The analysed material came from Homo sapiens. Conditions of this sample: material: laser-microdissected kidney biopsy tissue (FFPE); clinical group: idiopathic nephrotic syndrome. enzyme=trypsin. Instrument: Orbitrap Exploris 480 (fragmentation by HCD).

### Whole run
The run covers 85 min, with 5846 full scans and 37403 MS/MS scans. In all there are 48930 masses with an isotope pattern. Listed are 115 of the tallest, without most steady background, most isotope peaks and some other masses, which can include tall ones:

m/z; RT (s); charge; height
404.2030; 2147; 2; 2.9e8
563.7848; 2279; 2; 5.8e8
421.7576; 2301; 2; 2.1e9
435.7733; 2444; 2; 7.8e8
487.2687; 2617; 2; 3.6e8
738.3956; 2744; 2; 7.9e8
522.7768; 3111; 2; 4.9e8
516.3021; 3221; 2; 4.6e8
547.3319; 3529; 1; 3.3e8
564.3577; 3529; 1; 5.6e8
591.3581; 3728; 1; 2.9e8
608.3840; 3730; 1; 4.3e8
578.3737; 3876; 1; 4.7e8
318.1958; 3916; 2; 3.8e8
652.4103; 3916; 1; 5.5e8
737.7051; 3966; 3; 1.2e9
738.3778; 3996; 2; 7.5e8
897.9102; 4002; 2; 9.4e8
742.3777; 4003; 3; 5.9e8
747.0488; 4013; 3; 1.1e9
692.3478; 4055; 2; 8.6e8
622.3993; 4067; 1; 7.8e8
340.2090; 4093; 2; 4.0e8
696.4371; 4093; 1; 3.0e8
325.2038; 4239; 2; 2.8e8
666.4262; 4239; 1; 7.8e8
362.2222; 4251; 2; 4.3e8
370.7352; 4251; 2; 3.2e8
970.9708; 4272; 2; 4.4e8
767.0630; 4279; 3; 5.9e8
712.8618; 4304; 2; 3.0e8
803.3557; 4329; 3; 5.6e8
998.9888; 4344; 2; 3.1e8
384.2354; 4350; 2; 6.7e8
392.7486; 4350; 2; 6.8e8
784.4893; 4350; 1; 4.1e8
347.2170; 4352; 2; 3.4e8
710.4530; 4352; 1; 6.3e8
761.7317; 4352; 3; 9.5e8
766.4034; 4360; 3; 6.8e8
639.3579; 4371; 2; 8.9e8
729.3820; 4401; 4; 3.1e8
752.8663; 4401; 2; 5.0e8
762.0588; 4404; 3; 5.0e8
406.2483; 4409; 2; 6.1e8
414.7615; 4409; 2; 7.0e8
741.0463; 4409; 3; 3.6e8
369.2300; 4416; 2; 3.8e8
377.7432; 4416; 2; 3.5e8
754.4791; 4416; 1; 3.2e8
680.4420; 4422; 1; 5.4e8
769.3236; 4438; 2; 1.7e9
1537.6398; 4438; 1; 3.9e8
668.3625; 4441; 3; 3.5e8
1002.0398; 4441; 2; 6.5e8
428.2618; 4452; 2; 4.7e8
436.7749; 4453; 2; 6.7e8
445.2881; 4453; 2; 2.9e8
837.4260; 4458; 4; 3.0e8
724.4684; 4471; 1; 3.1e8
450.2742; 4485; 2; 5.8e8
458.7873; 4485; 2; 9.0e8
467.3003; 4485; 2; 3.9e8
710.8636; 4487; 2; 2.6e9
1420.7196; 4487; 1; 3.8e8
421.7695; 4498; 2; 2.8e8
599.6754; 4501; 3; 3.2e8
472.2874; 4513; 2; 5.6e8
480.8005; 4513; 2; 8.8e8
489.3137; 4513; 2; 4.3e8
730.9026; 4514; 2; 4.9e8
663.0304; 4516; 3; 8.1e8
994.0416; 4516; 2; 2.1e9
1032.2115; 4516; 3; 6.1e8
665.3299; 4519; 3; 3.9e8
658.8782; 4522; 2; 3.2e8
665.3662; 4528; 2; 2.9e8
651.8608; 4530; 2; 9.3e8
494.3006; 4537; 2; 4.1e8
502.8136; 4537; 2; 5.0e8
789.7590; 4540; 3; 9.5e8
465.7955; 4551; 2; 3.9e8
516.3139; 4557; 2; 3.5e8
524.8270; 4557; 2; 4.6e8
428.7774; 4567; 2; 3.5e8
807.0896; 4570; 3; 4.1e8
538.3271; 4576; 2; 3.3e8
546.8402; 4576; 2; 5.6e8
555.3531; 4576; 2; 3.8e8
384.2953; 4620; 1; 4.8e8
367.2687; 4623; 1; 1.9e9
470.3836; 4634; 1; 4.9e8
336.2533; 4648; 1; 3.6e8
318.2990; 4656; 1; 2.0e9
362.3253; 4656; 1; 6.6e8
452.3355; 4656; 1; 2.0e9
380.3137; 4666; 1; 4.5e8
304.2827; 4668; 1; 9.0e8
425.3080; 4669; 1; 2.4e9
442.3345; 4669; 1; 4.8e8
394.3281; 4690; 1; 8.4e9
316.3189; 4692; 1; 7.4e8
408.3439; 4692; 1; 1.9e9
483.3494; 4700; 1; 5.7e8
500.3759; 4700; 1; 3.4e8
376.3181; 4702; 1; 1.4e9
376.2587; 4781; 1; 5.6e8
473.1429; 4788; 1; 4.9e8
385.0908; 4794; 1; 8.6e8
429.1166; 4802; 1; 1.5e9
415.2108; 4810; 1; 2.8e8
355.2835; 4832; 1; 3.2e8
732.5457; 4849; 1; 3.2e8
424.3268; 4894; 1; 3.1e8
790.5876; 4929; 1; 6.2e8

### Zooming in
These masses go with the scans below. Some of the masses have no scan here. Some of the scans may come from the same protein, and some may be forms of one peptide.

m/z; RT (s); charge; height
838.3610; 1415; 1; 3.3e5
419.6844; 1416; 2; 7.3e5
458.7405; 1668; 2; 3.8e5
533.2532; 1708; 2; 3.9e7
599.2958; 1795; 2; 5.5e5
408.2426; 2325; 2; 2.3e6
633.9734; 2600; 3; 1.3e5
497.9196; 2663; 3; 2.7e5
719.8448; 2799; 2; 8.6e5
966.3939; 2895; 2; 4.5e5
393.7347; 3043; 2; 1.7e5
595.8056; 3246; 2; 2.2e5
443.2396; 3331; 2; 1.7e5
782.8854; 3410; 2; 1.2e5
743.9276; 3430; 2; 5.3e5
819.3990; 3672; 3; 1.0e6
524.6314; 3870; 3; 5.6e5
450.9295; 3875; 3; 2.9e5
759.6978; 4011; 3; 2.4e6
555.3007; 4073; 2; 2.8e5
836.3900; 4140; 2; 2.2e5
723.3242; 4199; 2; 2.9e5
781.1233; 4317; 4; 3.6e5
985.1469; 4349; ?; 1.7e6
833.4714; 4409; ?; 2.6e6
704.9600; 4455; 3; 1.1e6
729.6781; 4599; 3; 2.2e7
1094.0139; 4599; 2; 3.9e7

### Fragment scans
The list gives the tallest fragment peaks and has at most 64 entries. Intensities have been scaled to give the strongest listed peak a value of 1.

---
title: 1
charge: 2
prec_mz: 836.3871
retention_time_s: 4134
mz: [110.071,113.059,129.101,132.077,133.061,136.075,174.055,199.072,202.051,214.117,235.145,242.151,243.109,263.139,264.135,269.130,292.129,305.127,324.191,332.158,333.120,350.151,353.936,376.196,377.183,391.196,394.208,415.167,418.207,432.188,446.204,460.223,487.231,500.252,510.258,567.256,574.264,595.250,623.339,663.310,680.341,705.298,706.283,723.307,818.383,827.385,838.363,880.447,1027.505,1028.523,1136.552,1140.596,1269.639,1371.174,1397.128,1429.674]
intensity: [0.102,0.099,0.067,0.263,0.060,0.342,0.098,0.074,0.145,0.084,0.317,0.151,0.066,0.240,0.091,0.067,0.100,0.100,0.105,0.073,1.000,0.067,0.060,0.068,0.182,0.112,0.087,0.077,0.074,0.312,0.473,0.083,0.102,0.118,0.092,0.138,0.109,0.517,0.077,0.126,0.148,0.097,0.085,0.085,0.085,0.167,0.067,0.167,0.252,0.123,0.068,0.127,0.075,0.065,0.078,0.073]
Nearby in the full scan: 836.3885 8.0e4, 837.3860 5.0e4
Peak labels: 324.191 is y2+; 510.258 is y4+; 623.339 is y5+; 376.196 is y6++; 880.447 is y7+; 1027.505 is y8+; 1140.596 is y9+; 1269.639 is y10+; 1429.674 is y11+; 243.109 is b2+; 827.385 is precursor-H2O++; 136.075 is Imm-Y
Matches:
- QNC[Carbamidomethyl]ELFEQLGEYK[Methyl] (35%)
- QNC[Carbamidomethyl]ELFEQLGE[Methyl]YK (35%)
From: Albumin (ALB, P02768), if the peptide is right

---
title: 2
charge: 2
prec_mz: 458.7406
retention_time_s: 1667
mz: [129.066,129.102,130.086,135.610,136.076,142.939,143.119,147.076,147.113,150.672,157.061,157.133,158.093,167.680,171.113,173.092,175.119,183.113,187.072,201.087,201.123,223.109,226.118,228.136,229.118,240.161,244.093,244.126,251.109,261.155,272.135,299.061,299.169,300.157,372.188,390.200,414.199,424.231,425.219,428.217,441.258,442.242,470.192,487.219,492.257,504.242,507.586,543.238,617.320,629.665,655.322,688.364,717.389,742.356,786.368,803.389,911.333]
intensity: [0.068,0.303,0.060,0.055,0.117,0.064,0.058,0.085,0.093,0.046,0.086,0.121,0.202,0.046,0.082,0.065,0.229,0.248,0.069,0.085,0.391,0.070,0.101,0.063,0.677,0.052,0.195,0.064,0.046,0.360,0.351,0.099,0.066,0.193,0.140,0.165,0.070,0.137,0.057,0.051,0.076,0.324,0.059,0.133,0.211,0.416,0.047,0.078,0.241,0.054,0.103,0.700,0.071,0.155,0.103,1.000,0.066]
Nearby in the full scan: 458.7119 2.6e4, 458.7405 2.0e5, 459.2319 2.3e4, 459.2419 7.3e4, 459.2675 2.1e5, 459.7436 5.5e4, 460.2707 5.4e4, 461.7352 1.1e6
Peak labels: 147.113 is y1+; 261.155 is y2+; 390.200 is y3+; 504.242 is y4+; 617.320 is y5+; 688.364 is y6+; 803.389 is y7+; 229.118 is b2+; 300.157 is b3+; 129.102 is y1-H2O+; 130.086 is y1-NH3+; 244.126 is y2-NH3+; 372.188 is y3-H2O+; 487.219 is y4-NH3+; 786.368 is y7-NH3+; 201.123 is a2+; 187.072 is DA internal; 228.136 is LN internal; 244.093 is NE internal; 414.199 is DALN internal; 428.217 is ALNE internal
Matches:
- IDALNENK (99%)
From: Beta-lactoglobulin (LGB, P02754, Bos taurus), a common contaminant

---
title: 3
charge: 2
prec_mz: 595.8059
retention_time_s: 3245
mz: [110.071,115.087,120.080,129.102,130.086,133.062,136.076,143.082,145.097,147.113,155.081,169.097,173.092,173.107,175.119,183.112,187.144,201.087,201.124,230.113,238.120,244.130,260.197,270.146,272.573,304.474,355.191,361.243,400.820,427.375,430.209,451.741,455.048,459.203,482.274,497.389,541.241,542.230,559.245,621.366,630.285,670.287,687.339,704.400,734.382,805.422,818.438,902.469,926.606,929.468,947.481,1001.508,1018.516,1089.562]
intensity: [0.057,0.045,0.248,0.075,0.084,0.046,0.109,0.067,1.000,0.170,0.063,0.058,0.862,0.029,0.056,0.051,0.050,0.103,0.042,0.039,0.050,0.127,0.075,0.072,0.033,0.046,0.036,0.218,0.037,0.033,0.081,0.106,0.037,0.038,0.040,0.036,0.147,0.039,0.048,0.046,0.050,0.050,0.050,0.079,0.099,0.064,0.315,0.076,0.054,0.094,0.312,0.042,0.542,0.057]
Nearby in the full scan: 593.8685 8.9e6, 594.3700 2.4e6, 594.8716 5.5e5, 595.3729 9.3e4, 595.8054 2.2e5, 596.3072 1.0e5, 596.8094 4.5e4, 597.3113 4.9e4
Peak labels: 147.113 is y1+; 260.197 is y2+; 361.243 is y3+; 704.400 is y6+; 818.438 is y7+; 947.481 is y8+; 1018.516 is y9+; 1089.562 is y10+; 173.092 is b2+; 244.130 is b3+; 129.102 is y1-H2O+; 130.086 is y1-NH3+; 929.468 is y8-H2O+; 1001.508 is y9-NH3+; 155.081 is b2-H2O+; 145.097 is a2+; 115.087 is AA-CO internal; 143.082 is AA internal; 183.112 is VT-H2O internal; 201.087 is AE internal; 201.124 is VT internal; 120.080 is Imm-F
Matches:
- TAAEND[Dehydrated]FVTLK (85%)
From: Keratin, type II cytoskeletal 2 epidermal (KRT2, P35908) (or a close relative), a common contaminant

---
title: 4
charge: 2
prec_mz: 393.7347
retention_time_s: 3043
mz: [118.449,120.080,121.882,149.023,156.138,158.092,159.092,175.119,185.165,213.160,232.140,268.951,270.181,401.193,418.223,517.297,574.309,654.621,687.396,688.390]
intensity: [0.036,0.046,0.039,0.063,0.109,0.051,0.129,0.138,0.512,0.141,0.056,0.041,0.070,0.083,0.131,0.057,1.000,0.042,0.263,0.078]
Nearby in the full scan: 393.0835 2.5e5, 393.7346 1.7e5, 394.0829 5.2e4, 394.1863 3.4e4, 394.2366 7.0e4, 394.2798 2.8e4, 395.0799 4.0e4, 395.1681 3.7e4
Peak labels: 175.119 is y1+; 232.140 is y2+; 418.223 is y3+; 517.297 is y4+; 574.309 is y5+; 687.396 is y6+; 213.160 is b2+; 270.181 is b3+; 158.092 is y1-NH3+; 401.193 is y3-NH3+; 185.165 is a2+; 159.092 is Imm-W
Matches:
- VLGVWGR (99%)
From: Tubulointerstitial nephritis antigen-like (TINAGL1, Q9GZM7)

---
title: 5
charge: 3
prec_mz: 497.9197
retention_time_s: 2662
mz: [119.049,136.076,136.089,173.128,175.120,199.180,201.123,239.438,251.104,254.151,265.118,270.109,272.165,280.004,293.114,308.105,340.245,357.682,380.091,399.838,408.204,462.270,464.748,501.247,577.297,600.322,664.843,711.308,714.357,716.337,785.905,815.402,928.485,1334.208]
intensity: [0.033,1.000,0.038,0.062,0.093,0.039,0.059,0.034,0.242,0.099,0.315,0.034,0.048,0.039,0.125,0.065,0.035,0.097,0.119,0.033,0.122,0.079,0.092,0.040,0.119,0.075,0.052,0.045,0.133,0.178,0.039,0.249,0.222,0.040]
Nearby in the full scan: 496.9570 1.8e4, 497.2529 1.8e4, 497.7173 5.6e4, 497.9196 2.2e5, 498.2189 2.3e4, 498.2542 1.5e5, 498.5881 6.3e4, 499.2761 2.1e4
Peak labels: 175.120 is y1+; 462.270 is y4+; 577.297 is y5+; 714.357 is y6+; 357.682 is y6++; 815.402 is y7+; 408.204 is y7++; 928.485 is y8+; 464.748 is y8++; 600.322 is y11++; 664.843 is y12++; 293.114 is b2+; 265.118 is a2+; 173.128 is SI-CO internal; 201.123 is SI internal; 136.076 is Imm-Y
Matches:
- YEASILTHDSSIR (99%)
From: Fibrinogen gamma chain (FGG, P02679)

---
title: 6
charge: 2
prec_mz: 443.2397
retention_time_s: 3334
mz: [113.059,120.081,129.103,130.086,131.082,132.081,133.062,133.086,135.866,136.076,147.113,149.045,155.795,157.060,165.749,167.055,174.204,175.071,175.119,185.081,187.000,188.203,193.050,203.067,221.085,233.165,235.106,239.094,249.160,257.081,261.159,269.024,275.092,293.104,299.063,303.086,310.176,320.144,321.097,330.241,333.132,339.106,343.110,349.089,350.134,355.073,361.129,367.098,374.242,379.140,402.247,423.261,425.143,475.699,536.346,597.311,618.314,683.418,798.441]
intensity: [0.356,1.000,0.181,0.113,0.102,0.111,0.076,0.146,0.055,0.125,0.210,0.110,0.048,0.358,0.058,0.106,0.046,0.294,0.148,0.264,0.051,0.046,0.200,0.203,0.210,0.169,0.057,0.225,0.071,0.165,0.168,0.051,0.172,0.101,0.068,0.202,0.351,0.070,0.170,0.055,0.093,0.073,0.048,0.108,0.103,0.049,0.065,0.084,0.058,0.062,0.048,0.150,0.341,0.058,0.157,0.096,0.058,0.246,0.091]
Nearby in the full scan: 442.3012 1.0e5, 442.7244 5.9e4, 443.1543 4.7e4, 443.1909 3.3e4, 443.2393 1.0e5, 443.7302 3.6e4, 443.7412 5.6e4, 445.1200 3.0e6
Peak labels: 147.113 is y1+; 310.176 is y2+; 423.261 is y3+; 536.346 is y4+; 683.418 is y5+; 798.441 is y6+; 203.067 is b2+; 350.134 is b3+; 129.103 is y1-H2O+; 130.086 is y1-NH3+; 175.071 is a2+; 374.242 is FLL internal; 120.081 is Imm-F; 136.076 is Imm-Y
Matches:
- SDFLLYK (99%)
From: Cathepsin B (CTSB, P07858)

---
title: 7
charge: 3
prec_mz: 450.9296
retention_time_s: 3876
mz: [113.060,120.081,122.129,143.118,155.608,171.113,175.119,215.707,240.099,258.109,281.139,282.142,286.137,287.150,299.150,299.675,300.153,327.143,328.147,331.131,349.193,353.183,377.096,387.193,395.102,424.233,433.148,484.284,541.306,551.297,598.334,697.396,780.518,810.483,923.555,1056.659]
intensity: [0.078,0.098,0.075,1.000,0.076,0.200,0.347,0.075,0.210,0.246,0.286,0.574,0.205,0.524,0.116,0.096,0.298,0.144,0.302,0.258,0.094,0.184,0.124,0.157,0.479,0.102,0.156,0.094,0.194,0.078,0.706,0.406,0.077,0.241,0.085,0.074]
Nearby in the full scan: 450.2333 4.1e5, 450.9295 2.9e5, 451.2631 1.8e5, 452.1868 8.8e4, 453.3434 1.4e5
Peak labels: 484.284 is y4+; 598.334 is y6+; 697.396 is y7+; 923.555 is y9+; 171.113 is b2+; 300.153 is b3+; 541.306 is b5+; 810.483 is b8+; 282.142 is b3-H2O+; 143.118 is a2+; 240.099 is EQ-H2O internal; 258.109 is EQ internal
Matches:
- GLEQLLVGGSHLK (99%)
From: Collagen alpha-1(VI) chain (COL6A1, P12109)

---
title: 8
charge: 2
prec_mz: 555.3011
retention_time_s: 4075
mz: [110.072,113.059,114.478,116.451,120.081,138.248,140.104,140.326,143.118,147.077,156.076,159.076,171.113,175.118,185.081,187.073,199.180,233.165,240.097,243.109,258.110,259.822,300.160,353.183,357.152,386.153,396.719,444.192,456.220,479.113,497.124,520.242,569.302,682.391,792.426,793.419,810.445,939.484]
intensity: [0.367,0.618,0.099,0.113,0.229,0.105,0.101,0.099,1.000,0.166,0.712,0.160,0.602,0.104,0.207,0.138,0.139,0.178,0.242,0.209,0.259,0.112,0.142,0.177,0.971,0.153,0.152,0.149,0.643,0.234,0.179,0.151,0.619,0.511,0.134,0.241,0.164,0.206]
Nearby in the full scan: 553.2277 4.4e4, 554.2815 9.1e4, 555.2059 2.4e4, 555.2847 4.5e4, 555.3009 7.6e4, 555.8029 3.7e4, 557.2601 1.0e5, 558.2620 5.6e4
Compared with scan 7, this peptide measures about 241.18 Da lighter. The peaks in common include that scan's b2+ and b3+. Moved by the same mass: scan 7's y4+ to 243.109 (y2+ here), y6+ to 357.152 (y4+ here), y7+ to 456.220 (y5+ here), y9+ to 682.391 (y7+ here).
Peak labels: 156.076 is y1+; 243.109 is y2+; 357.152 is y4+; 456.220 is y5+; 569.302 is y6+; 682.391 is y7+; 810.445 is y8+; 939.484 is y9+; 171.113 is b2+; 300.160 is b3+; 792.426 is y8-H2O+; 793.419 is y8-NH3+; 396.719 is y8-H2O++; 143.118 is a2+; 240.097 is EQ-H2O internal; 258.110 is EQ internal; 110.072 is Imm-H
Matches:
- GLEQLLVGGSH (99%)
From: Collagen alpha-1(VI) chain (COL6A1, P12109)

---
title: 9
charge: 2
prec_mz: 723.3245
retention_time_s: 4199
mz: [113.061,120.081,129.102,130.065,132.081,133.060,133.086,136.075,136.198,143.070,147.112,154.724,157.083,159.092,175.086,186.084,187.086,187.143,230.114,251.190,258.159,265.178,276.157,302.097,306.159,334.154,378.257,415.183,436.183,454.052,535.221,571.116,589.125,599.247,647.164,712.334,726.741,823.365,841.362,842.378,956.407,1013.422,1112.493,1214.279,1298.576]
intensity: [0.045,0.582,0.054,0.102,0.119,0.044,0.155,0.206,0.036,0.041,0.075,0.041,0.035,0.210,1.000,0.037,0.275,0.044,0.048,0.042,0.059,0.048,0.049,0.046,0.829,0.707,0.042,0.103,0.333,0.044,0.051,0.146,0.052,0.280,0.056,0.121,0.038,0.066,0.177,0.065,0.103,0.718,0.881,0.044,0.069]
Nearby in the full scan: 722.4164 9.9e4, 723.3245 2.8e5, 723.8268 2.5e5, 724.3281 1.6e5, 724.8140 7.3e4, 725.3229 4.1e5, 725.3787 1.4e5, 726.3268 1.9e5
Peak labels: 147.112 is y1+; 276.157 is y2+; 436.183 is y3+; 599.247 is y4+; 712.334 is y5+; 841.362 is y6+; 956.407 is y7+; 1013.422 is y8+; 1112.493 is y9+; 1298.576 is y10+; 334.154 is b2+; 129.102 is y1-H2O+; 823.365 is y6-H2O+; 306.159 is a2+; 302.097 is GDE internal; 415.183 is GDEL internal; 120.081 is Imm-F; 136.075 is Imm-Y; 159.092 is Imm-W
Matches:
- FWVGDELYC[Carbamidomethyl]EK (99%)
From: PDZ and LIM domain protein 2 (PDLIM2, Q96JY6)

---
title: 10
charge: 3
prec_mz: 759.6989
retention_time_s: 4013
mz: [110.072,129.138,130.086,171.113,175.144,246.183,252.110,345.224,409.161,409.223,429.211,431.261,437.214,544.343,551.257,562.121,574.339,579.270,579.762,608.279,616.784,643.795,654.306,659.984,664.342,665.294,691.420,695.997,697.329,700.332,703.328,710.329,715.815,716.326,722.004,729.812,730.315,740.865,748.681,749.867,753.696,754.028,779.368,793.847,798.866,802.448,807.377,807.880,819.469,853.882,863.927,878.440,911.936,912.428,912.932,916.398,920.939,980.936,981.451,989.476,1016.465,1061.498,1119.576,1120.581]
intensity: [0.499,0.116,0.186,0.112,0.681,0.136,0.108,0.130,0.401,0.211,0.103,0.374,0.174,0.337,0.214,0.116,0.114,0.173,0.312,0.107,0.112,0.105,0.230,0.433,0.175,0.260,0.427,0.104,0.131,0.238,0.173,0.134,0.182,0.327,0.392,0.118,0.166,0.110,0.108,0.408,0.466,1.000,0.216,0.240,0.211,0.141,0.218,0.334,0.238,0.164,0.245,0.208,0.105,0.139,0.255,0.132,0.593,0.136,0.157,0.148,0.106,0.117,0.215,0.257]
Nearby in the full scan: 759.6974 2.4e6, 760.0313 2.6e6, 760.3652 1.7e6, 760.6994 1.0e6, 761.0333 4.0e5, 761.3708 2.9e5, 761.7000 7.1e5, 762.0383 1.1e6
Peak labels: 246.183 is y2+; 691.420 is y7+; 819.469 is y8+; 911.936 is y17++; 171.113 is b2+; 729.812 is b13++; 793.847 is b14++; 980.936 is b18++; 1016.465 is b19++; 130.086 is y1-NH3+; 802.448 is y8-NH3+; 753.696 is precursor-H2O+++; 754.028 is precursor-NH3+++; 110.072 is Imm-H; 730.315 is b13++ isotope
Matches:
- GIHM[Oxidation]QGLGC[Carbamidomethyl]DEMLQGFAVAVK (20%)
- GIHMQGLGC[Carbamidomethyl]DEM[Oxidation]LQGFAVAVK (15%)
From: Glutathione reductase, mitochondrial (GSR, P00390), if the peptide is right

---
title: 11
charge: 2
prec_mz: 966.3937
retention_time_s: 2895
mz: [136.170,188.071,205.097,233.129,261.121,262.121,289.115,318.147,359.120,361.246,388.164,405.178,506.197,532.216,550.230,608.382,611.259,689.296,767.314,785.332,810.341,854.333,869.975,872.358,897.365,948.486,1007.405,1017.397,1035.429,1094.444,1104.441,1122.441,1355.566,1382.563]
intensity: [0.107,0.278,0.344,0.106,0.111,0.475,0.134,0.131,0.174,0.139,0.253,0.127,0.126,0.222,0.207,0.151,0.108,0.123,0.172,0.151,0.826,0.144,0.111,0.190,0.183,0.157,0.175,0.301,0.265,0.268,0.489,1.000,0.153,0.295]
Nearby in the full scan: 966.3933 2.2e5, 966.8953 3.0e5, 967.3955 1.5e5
Peak labels: 205.097 is y1+; 262.121 is y2+; 550.230 is y6+; 810.341 is y8+; 897.365 is y9+; 611.259 is b7+; 785.332 is b9+; 872.358 is b10+; 1035.429 is b11+; 1122.441 is b12+; 1382.563 is b14+; 388.164 is y4-H2O+; 532.216 is y6-H2O+; 767.314 is b9-H2O+; 854.333 is b10-H2O+; 1017.397 is b11-H2O+; 1104.441 is b12-H2O+; 289.115 is GSGS internal; 318.147 is PYG internal; 405.178 is SPYG internal
Matches:
- HGSGSGQSSSYSPYGSGSGW (90%)
From: Hornerin (HRNR, Q86YZ3), a common contaminant

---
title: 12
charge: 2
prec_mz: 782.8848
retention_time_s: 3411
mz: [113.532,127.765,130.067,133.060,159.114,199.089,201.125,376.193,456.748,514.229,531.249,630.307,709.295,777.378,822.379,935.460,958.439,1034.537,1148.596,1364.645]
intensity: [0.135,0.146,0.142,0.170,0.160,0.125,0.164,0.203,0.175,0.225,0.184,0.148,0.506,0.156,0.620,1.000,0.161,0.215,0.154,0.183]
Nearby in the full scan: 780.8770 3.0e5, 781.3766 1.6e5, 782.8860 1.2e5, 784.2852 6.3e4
Peak labels: 376.193 is y3+; 709.295 is y6+; 822.379 is y7+; 935.460 is y8+; 1034.537 is y9+; 1148.596 is y10+; 1364.645 is y12+; 201.125 is b2+; 531.249 is b5+; 630.307 is b6+
Matches:
- VTDTNVILSMDNSR (99%)
From: Keratin, type II cytoskeletal 2 epidermal (KRT2, P35908) (or a close relative), a common contaminant

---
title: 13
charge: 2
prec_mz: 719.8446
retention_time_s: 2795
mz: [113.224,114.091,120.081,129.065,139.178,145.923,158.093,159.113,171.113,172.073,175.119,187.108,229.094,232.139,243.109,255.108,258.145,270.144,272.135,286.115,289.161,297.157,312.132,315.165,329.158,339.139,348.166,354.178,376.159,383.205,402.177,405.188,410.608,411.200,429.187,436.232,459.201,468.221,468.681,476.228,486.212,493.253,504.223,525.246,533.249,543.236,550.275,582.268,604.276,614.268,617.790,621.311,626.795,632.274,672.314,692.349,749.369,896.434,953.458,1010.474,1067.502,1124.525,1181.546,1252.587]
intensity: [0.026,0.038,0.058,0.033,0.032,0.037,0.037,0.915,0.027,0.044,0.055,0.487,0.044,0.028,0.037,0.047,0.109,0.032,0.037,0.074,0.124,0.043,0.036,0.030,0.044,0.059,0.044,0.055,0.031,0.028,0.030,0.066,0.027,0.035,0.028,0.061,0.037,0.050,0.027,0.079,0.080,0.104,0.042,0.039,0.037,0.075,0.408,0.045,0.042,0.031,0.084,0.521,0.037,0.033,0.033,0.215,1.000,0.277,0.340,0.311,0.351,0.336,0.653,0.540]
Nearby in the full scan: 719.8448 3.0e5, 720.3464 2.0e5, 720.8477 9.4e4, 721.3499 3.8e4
Peak labels: 175.119 is y1+; 232.139 is y2+; 289.161 is y3+; 436.232 is y4+; 493.253 is y5+; 550.275 is y6+; 621.311 is y7+; 692.349 is y8+; 749.369 is y9+; 896.434 is y10+; 953.458 is y11+; 1010.474 is y12+; 1067.502 is y13+; 1124.525 is y14+; 1181.546 is y15+; 1252.587 is y16+; 626.795 is y16++; 187.108 is b2+; 258.145 is b3+; 315.165 is b4+; 158.093 is y1-NH3+; 272.135 is y3-NH3+; 476.228 is y5-NH3+; 533.249 is y6-NH3+; 297.157 is b4-H2O+; 354.178 is b5-H2O+; 411.200 is b6-H2O+; 468.221 is b7-H2O+; 525.246 is b8-H2O+; 672.314 is b9-H2O+; 159.113 is a2+; 129.065 is AG internal; 171.113 is VA internal; 172.073 is GGG internal; 229.094 is GGGG internal; 243.109 is AGGG internal; 120.081 is Imm-F
Matches:
- SVAGGGGGFGAAGGFGGR (99%)
From: Keratin, type II cytoskeletal 2 epidermal (KRT2, P35908) (or a close relative), a common contaminant

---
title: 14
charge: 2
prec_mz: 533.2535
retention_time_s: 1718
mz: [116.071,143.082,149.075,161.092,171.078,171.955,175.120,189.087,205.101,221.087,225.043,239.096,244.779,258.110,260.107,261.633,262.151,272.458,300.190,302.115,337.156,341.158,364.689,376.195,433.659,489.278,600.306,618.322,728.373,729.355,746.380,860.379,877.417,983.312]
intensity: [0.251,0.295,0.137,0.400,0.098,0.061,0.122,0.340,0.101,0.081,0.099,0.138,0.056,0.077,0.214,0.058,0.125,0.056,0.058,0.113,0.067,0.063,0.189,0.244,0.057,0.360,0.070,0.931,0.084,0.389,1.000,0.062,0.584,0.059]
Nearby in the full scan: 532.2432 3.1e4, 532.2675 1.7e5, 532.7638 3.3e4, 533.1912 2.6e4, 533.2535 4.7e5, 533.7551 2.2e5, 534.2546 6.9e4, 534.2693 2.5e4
Peak labels: 175.120 is y1+; 262.151 is y2+; 376.195 is y3+; 489.278 is y4+; 618.322 is y5+; 746.380 is y6+; 877.417 is y7+; 189.087 is b2+; 600.306 is y5-H2O+; 728.373 is y6-H2O+; 729.355 is y6-NH3+; 364.689 is y6-H2O++; 171.078 is b2-H2O+; 302.115 is b3-H2O+; 161.092 is a2+; 258.110 is QE internal; 260.107 is MQ internal
Matches:
- STMQELNSR (99%)
From: Keratin, type I cytoskeletal 9 (KRT9, P35527) (or a close relative), a common contaminant

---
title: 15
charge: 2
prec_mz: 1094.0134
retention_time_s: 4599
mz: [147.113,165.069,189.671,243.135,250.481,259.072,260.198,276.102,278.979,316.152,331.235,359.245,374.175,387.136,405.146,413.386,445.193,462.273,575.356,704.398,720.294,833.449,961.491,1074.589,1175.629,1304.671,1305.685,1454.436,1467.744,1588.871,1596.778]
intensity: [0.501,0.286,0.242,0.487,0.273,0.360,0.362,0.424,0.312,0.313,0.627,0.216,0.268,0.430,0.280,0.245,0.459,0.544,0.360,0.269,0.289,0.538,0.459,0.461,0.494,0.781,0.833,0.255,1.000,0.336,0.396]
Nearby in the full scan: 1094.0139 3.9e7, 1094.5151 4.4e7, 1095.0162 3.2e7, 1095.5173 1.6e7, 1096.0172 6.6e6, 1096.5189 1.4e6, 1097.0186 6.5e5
Peak labels: 147.113 is y1+; 260.198 is y2+; 331.235 is y3+; 462.273 is y4+; 575.356 is y5+; 704.398 is y6+; 833.449 is y7+; 961.491 is y8+; 1074.589 is y9+; 1175.629 is y10+; 1304.671 is y11+; 1467.744 is y12+; 316.152 is b3+; 445.193 is b4+; 720.294 is b6+; 243.135 is LE internal; 276.102 is M[Oxidation]Q internal; 374.175 is ELM internal; 387.136 is EM[Oxidation]Q-H2O internal; 405.146 is EM[Oxidation]Q internal; 1305.685 is y11+ isotope
Matches:
- SDLEM[Oxidation]QYETLQEELMALK (99%)
From: Keratin, type I cytoskeletal 9 (KRT9, P35527) (or a close relative), a common contaminant

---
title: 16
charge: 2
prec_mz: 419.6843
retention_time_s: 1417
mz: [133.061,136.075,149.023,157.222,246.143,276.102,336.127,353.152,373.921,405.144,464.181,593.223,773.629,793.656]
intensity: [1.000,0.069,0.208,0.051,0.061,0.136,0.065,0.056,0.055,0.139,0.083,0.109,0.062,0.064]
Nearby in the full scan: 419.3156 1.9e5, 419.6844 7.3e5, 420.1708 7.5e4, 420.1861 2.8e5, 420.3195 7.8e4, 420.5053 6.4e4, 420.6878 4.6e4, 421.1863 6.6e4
Peak labels: 133.061 is y1+; 246.143 is y2+; 464.181 is b4+; 593.223 is b5+; 276.102 is M[Oxidation]Q internal; 405.144 is M[Oxidation]QE internal
Matches:
- STM[Oxidation]QELN (99%)
From: Keratin, type I cytoskeletal 9 (KRT9, P35527) (or a close relative), a common contaminant

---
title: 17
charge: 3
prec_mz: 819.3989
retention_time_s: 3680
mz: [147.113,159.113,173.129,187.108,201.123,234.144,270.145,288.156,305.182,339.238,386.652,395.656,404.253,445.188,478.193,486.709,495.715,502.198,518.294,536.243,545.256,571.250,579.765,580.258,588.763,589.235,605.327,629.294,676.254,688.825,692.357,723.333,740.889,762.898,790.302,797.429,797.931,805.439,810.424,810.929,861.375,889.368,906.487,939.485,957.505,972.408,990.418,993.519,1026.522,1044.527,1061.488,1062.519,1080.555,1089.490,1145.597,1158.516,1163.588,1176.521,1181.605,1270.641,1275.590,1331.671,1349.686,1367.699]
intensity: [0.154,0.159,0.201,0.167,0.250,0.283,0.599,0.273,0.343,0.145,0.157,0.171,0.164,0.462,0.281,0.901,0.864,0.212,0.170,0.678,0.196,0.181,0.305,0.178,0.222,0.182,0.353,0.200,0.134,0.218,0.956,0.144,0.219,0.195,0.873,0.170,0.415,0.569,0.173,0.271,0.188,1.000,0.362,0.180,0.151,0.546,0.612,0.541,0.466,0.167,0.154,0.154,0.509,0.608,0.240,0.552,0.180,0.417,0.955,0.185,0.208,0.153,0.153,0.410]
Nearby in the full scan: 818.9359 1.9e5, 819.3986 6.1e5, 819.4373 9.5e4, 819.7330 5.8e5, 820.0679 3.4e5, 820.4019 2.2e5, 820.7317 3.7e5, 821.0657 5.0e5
Peak labels: 147.113 is y1+; 234.144 is y2+; 305.182 is y3+; 404.253 is y4+; 518.294 is y5+; 605.327 is y6+; 692.357 is y7+; 805.439 is y8+; 906.487 is y9+; 993.519 is y10+; 1080.555 is y11+; 1181.605 is y12+; 1367.699 is y14+; 502.198 is b5+; 589.235 is b6+; 676.254 is b7+; 790.302 is b8+; 889.368 is b9+; 990.418 is b10+; 1089.490 is b11+; 1176.521 is b12+; 1275.590 is b13+; 288.156 is y3-NH3+; 1163.588 is y12-H2O+; 1349.686 is y14-H2O+; 972.408 is b10-H2O+; 1158.516 is b12-H2O+; 861.375 is a9+; 1061.488 is a11+; 159.113 is VS-CO internal; 173.129 is LS-CO internal; 187.108 is VS internal; 201.123 is LS internal
Matches:
- M[Oxidation]SGD[Dehydrated]LSSNVTVSVTSSTISSNVASK (40%)
- M[Oxidation]S[Dehydrated]GDLSSNVTVSVTSSTISSNVASK (20%)
- M[Oxidation]SGDLS[Dehydrated]SNVTVSVTSSTISSNVASK (15%)
- M[Oxidation]SGDLSS[Dehydrated]NVTVSVTSSTISSNVASK (10%)
From: Keratin, type II cytoskeletal 2 epidermal (KRT2, P35908) (or a close relative), a common contaminant

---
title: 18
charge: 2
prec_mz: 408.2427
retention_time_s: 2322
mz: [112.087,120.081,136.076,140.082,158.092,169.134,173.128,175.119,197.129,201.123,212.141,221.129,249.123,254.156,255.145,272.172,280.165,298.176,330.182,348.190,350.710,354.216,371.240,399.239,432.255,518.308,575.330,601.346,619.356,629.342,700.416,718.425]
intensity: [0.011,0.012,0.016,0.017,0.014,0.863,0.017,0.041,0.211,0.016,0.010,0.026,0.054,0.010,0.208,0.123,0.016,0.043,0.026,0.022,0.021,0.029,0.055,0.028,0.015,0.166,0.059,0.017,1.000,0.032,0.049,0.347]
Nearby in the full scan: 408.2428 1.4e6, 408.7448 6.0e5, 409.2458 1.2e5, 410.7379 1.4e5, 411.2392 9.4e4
Peak labels: 175.119 is y1+; 272.172 is y2+; 371.240 is y3+; 518.308 is y4+; 619.356 is y5+; 718.425 is y6+; 197.129 is b2+; 298.176 is b3+; 158.092 is y1-NH3+; 255.145 is y2-NH3+; 354.216 is y3-NH3+; 601.346 is y5-H2O+; 700.416 is y6-H2O+; 350.710 is y6-H2O++; 280.165 is b3-H2O+; 169.134 is a2+; 399.239 is precursor-H2O++; 173.128 is VT-CO internal; 201.123 is VT internal; 221.129 is TF-CO internal; 249.123 is TF internal; 330.182 is VTF-H2O internal; 348.190 is VTF internal; 112.087 is Imm-R-NH3; 120.081 is Imm-F
Matches:
- PVTFVPR (90%)

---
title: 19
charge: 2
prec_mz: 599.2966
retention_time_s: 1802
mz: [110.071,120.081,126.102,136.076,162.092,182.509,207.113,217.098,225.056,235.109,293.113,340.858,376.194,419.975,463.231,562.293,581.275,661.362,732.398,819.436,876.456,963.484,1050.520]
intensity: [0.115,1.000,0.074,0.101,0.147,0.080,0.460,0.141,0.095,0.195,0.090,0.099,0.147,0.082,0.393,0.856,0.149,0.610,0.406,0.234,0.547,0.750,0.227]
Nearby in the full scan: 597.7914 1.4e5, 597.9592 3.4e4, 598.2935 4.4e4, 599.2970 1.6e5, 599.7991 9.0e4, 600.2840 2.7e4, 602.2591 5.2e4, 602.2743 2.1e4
Peak labels: 376.194 is y4+; 463.231 is y5+; 562.293 is y6+; 661.362 is y7+; 732.398 is y8+; 819.436 is y9+; 876.456 is y10+; 963.484 is y11+; 1050.520 is y12+; 235.109 is b2+; 217.098 is b2-H2O+; 207.113 is a2+; 120.081 is Imm-F
Matches:
- FSSGSAVVSGGSR (99%)
From: Keratin, type II cytoskeletal 2 epidermal (KRT2, P35908) (or a close relative), a common contaminant

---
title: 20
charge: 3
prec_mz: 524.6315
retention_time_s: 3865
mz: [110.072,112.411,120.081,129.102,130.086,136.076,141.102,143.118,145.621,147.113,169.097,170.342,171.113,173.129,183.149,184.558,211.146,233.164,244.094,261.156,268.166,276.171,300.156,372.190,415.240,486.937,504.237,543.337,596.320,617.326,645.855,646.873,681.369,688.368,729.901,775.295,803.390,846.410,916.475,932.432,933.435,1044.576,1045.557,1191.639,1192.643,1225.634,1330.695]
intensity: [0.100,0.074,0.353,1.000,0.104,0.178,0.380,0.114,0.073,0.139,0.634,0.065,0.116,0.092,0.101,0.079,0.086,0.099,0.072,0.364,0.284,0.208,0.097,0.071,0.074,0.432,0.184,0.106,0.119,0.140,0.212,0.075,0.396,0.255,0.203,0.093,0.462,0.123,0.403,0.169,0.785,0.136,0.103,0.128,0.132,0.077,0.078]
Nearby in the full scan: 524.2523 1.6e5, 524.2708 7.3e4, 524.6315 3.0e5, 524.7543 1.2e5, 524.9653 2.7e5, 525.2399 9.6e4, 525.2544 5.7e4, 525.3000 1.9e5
Compared with scan 2, the neutral mass is about 655.41 Da heavier. The peaks in common include scan 2's y1+, y2+, y4+, y5+, y6+ and y7+.
Peak labels: 147.113 is y1+; 261.156 is y2+; 504.237 is y4+; 617.326 is y5+; 688.368 is y6+; 803.390 is y7+; 916.475 is y8+; 1044.576 is y9+; 1191.639 is y10+; 596.320 is y10++; 645.855 is y11++; 681.369 is y12++; 729.901 is y13++; 486.937 is y13+++; 211.146 is b2+; 129.102 is y1-H2O+; 130.086 is y1-NH3+; 372.190 is y3-H2O+; 300.156 is y5-H2O++; 183.149 is a2+; 141.102 is PA-CO internal; 143.118 is AV-CO internal; 169.097 is PA internal; 171.113 is AV internal; 244.094 is NE internal; 268.166 is PAV internal; 276.171 is FK internal; 120.081 is Imm-F; 1192.643 is y10+ isotope
Matches:
- IPAVFKIDALNENK (99%)
From: Beta-lactoglobulin (LGB, P02754, Bos taurus), a common contaminant

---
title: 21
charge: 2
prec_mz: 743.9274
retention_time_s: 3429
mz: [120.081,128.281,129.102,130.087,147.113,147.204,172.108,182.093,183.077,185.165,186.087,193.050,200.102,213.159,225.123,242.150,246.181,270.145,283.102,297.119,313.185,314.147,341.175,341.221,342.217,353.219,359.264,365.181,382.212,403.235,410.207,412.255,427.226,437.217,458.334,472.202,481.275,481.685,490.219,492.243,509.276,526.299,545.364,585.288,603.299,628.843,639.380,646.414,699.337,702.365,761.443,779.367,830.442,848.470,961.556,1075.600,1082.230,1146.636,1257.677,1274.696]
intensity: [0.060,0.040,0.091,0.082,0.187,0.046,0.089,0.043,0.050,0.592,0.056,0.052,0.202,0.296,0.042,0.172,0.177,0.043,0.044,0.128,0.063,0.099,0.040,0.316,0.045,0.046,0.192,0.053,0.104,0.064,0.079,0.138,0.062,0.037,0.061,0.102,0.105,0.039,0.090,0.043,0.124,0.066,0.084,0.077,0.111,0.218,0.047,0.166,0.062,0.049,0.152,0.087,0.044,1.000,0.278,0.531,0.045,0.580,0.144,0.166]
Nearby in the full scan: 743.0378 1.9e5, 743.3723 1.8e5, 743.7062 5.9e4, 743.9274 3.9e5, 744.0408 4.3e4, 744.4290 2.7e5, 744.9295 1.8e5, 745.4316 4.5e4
Peak labels: 147.113 is y1+; 246.181 is y2+; 359.264 is y3+; 458.334 is y4+; 545.364 is y5+; 646.414 is y6+; 761.443 is y7+; 848.470 is y8+; 961.556 is y9+; 481.275 is y9++; 1075.600 is y10+; 1146.636 is y11+; 1274.696 is y12+; 213.159 is b2+; 341.221 is b3+; 412.255 is b4+; 526.299 is b5+; 639.380 is b6+; 129.102 is y1-H2O+; 130.087 is y1-NH3+; 1257.677 is y12-NH3+; 628.843 is y12-H2O++; 509.276 is b5-NH3+; 185.165 is a2+; 172.108 is QA-CO internal; 186.087 is AN internal; 200.102 is QA internal; 242.150 is LQ internal; 313.185 is LQA internal; 314.147 is QAN internal
Matches:
- VLQANISDTSVIVK (99%)

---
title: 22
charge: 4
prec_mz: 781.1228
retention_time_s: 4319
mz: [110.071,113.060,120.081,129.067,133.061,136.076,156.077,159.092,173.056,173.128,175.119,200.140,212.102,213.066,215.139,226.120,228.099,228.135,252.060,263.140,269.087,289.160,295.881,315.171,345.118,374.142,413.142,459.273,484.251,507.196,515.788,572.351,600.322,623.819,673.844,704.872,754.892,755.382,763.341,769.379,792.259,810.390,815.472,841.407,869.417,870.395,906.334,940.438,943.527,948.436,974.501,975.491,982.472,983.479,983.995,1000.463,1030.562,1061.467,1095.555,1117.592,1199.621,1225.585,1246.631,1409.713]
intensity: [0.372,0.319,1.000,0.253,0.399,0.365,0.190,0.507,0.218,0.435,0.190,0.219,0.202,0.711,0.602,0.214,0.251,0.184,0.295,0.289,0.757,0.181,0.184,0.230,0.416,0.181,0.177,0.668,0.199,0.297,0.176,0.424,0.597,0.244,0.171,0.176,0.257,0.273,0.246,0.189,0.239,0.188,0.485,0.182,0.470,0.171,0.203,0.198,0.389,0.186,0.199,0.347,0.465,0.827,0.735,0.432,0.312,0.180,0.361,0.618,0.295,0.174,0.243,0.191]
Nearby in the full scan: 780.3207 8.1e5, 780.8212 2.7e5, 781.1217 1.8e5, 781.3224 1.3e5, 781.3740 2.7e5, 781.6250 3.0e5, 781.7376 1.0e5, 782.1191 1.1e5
Peak labels: 175.119 is y1+; 289.160 is y3+; 572.351 is y6+; 815.472 is y8+; 943.527 is y10+; 1030.562 is y11+; 515.788 is y11++; 1117.592 is y12+; 1246.631 is y13+; 623.819 is y13++; 940.438 is y19++; 1000.463 is b8+; 810.390 is y16-H2O++; 1095.555 is b9-H2O+; 215.139 is a2+; 228.135 is GLG internal; 110.071 is Imm-H; 120.081 is Imm-F; 136.076 is Imm-Y
Matches:
- EIETYHNLLEGGQEDFESSGAGK[Carboxymethyl]IGLGGR (40%)
From: Keratin, type I cytoskeletal 9 (KRT9, P35527) (or a close relative), a common contaminant, if the peptide is right

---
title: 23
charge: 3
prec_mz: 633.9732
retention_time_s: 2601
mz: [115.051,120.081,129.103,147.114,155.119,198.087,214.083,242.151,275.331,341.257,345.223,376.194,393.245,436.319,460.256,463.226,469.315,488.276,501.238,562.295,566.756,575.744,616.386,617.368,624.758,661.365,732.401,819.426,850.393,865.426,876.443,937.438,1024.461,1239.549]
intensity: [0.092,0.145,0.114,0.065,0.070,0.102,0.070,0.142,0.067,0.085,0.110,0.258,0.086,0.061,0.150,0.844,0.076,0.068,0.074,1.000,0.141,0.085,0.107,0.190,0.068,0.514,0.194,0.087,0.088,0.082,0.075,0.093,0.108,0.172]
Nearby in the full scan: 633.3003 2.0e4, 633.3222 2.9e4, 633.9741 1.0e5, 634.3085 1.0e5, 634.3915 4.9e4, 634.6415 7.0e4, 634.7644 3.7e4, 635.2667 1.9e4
Compared with scan 19, the neutral mass is about 702.32 Da heavier. Recurring here: scan 19's y4+, y5+, y6+, y7+, y8+, y9+ and y10+. Moved by the same mass: that scan's b2+ to 937.438 (b11+ here).
Peak labels: 376.194 is y4+; 463.226 is y5+; 562.295 is y6+; 661.365 is y7+; 732.401 is y8+; 819.426 is y9+; 876.443 is y10+; 115.051 is b2+; 850.393 is b10+; 937.438 is b11+; 1024.461 is b12+; 1239.549 is b15+; 120.081 is Imm-F
Matches:
- GGGGGGFRGFSSGSAVVSGGSR (90%)
From: Keratin, type II cytoskeletal 2 epidermal (KRT2, P35908) (or a close relative), a common contaminant

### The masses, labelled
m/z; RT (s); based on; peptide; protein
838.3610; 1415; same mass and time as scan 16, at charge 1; STM[Oxidation]QELN; KRT9 (or a close relative), a contaminant
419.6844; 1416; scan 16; STM[Oxidation]QELN; KRT9 (or a close relative), a contaminant
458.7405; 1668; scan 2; IDALNENK; LGB of Bos taurus, a contaminant
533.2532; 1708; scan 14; STMQELNSR; KRT9 (or a close relative), a contaminant
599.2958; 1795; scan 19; FSSGSAVVSGGSR; KRT2 (or a close relative), a contaminant
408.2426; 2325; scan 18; PVTFVPR; -
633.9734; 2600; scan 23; GGGGGGFRGFSSGSAVVSGGSR; KRT2 (or a close relative), a contaminant
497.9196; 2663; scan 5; YEASILTHDSSIR; FGG
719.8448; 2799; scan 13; SVAGGGGGFGAAGGFGGR; KRT2 (or a close relative), a contaminant
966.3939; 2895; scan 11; HGSGSGQSSSYSPYGSGSGW; HRNR, a contaminant
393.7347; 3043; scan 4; VLGVWGR; TINAGL1
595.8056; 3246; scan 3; TAAEND[Dehydrated]FVTLK; KRT2 (or a close relative), a contaminant
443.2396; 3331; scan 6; SDFLLYK; CTSB
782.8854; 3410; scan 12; VTDTNVILSMDNSR; KRT2 (or a close relative), a contaminant
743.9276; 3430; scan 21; VLQANISDTSVIVK; -
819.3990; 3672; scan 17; M[Oxidation]SGD[Dehydrated]LSSNVTVSVTSSTISSNVASK (site uncertain); KRT2 (or a close relative), a contaminant
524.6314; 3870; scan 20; IPAVFKIDALNENK; LGB of Bos taurus, a contaminant
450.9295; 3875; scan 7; GLEQLLVGGSHLK; COL6A1
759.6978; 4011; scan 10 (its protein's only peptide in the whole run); GIHM[Oxidation]QGLGC[Carbamidomethyl]DEMLQGFAVAVK (only a guess); GSR, if the peptide is right (rests on one peptide)
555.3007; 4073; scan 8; GLEQLLVGGSH; COL6A1
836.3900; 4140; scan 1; QNC[Carbamidomethyl]ELFEQLGEYK[Methyl] (only a guess); ALB, if the peptide is right
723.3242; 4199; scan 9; FWVGDELYC[Carbamidomethyl]EK; PDLIM2
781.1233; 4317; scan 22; EIETYHNLLEGGQEDFESSGAGK[Carboxymethyl]IGLGGR (only a guess); KRT9 (or a close relative), a contaminant, if the peptide is right
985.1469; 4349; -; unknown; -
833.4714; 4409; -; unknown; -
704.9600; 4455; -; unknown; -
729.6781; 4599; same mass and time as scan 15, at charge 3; SDLEM[Oxidation]QYETLQEELMALK; KRT9 (or a close relative), a contaminant
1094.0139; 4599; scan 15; SDLEM[Oxidation]QYETLQEELMALK; KRT9 (or a close relative), a contaminant

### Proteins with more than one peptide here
- Scans 2 and 20: 2 peptides of Beta-lactoglobulin (LGB, P02754, Bos taurus), a common contaminant. These scans cover residues 94-107 of its 178 residues.
- Scans 3, 12, 13, 17, 19 and 23: 6 peptides of Keratin, type II cytoskeletal 2 epidermal (KRT2, P35908), a common contaminant. These scans cover residues 13-34, 75-92, 276-286, 328-341 and 491-515 of its 639 residues.
- Scans 7 and 8: 2 peptides of Collagen alpha-1(VI) chain (COL6A1, P12109). These scans cover residues 136-148 of its 1028 residues.
- Scans 14, 15 and 16: 3 peptides of Keratin, type I cytoskeletal 9 (KRT9, P35527), a common contaminant. These scans cover residues 155-163 and 272-289 of its 623 residues. Scan 22 may belong here too.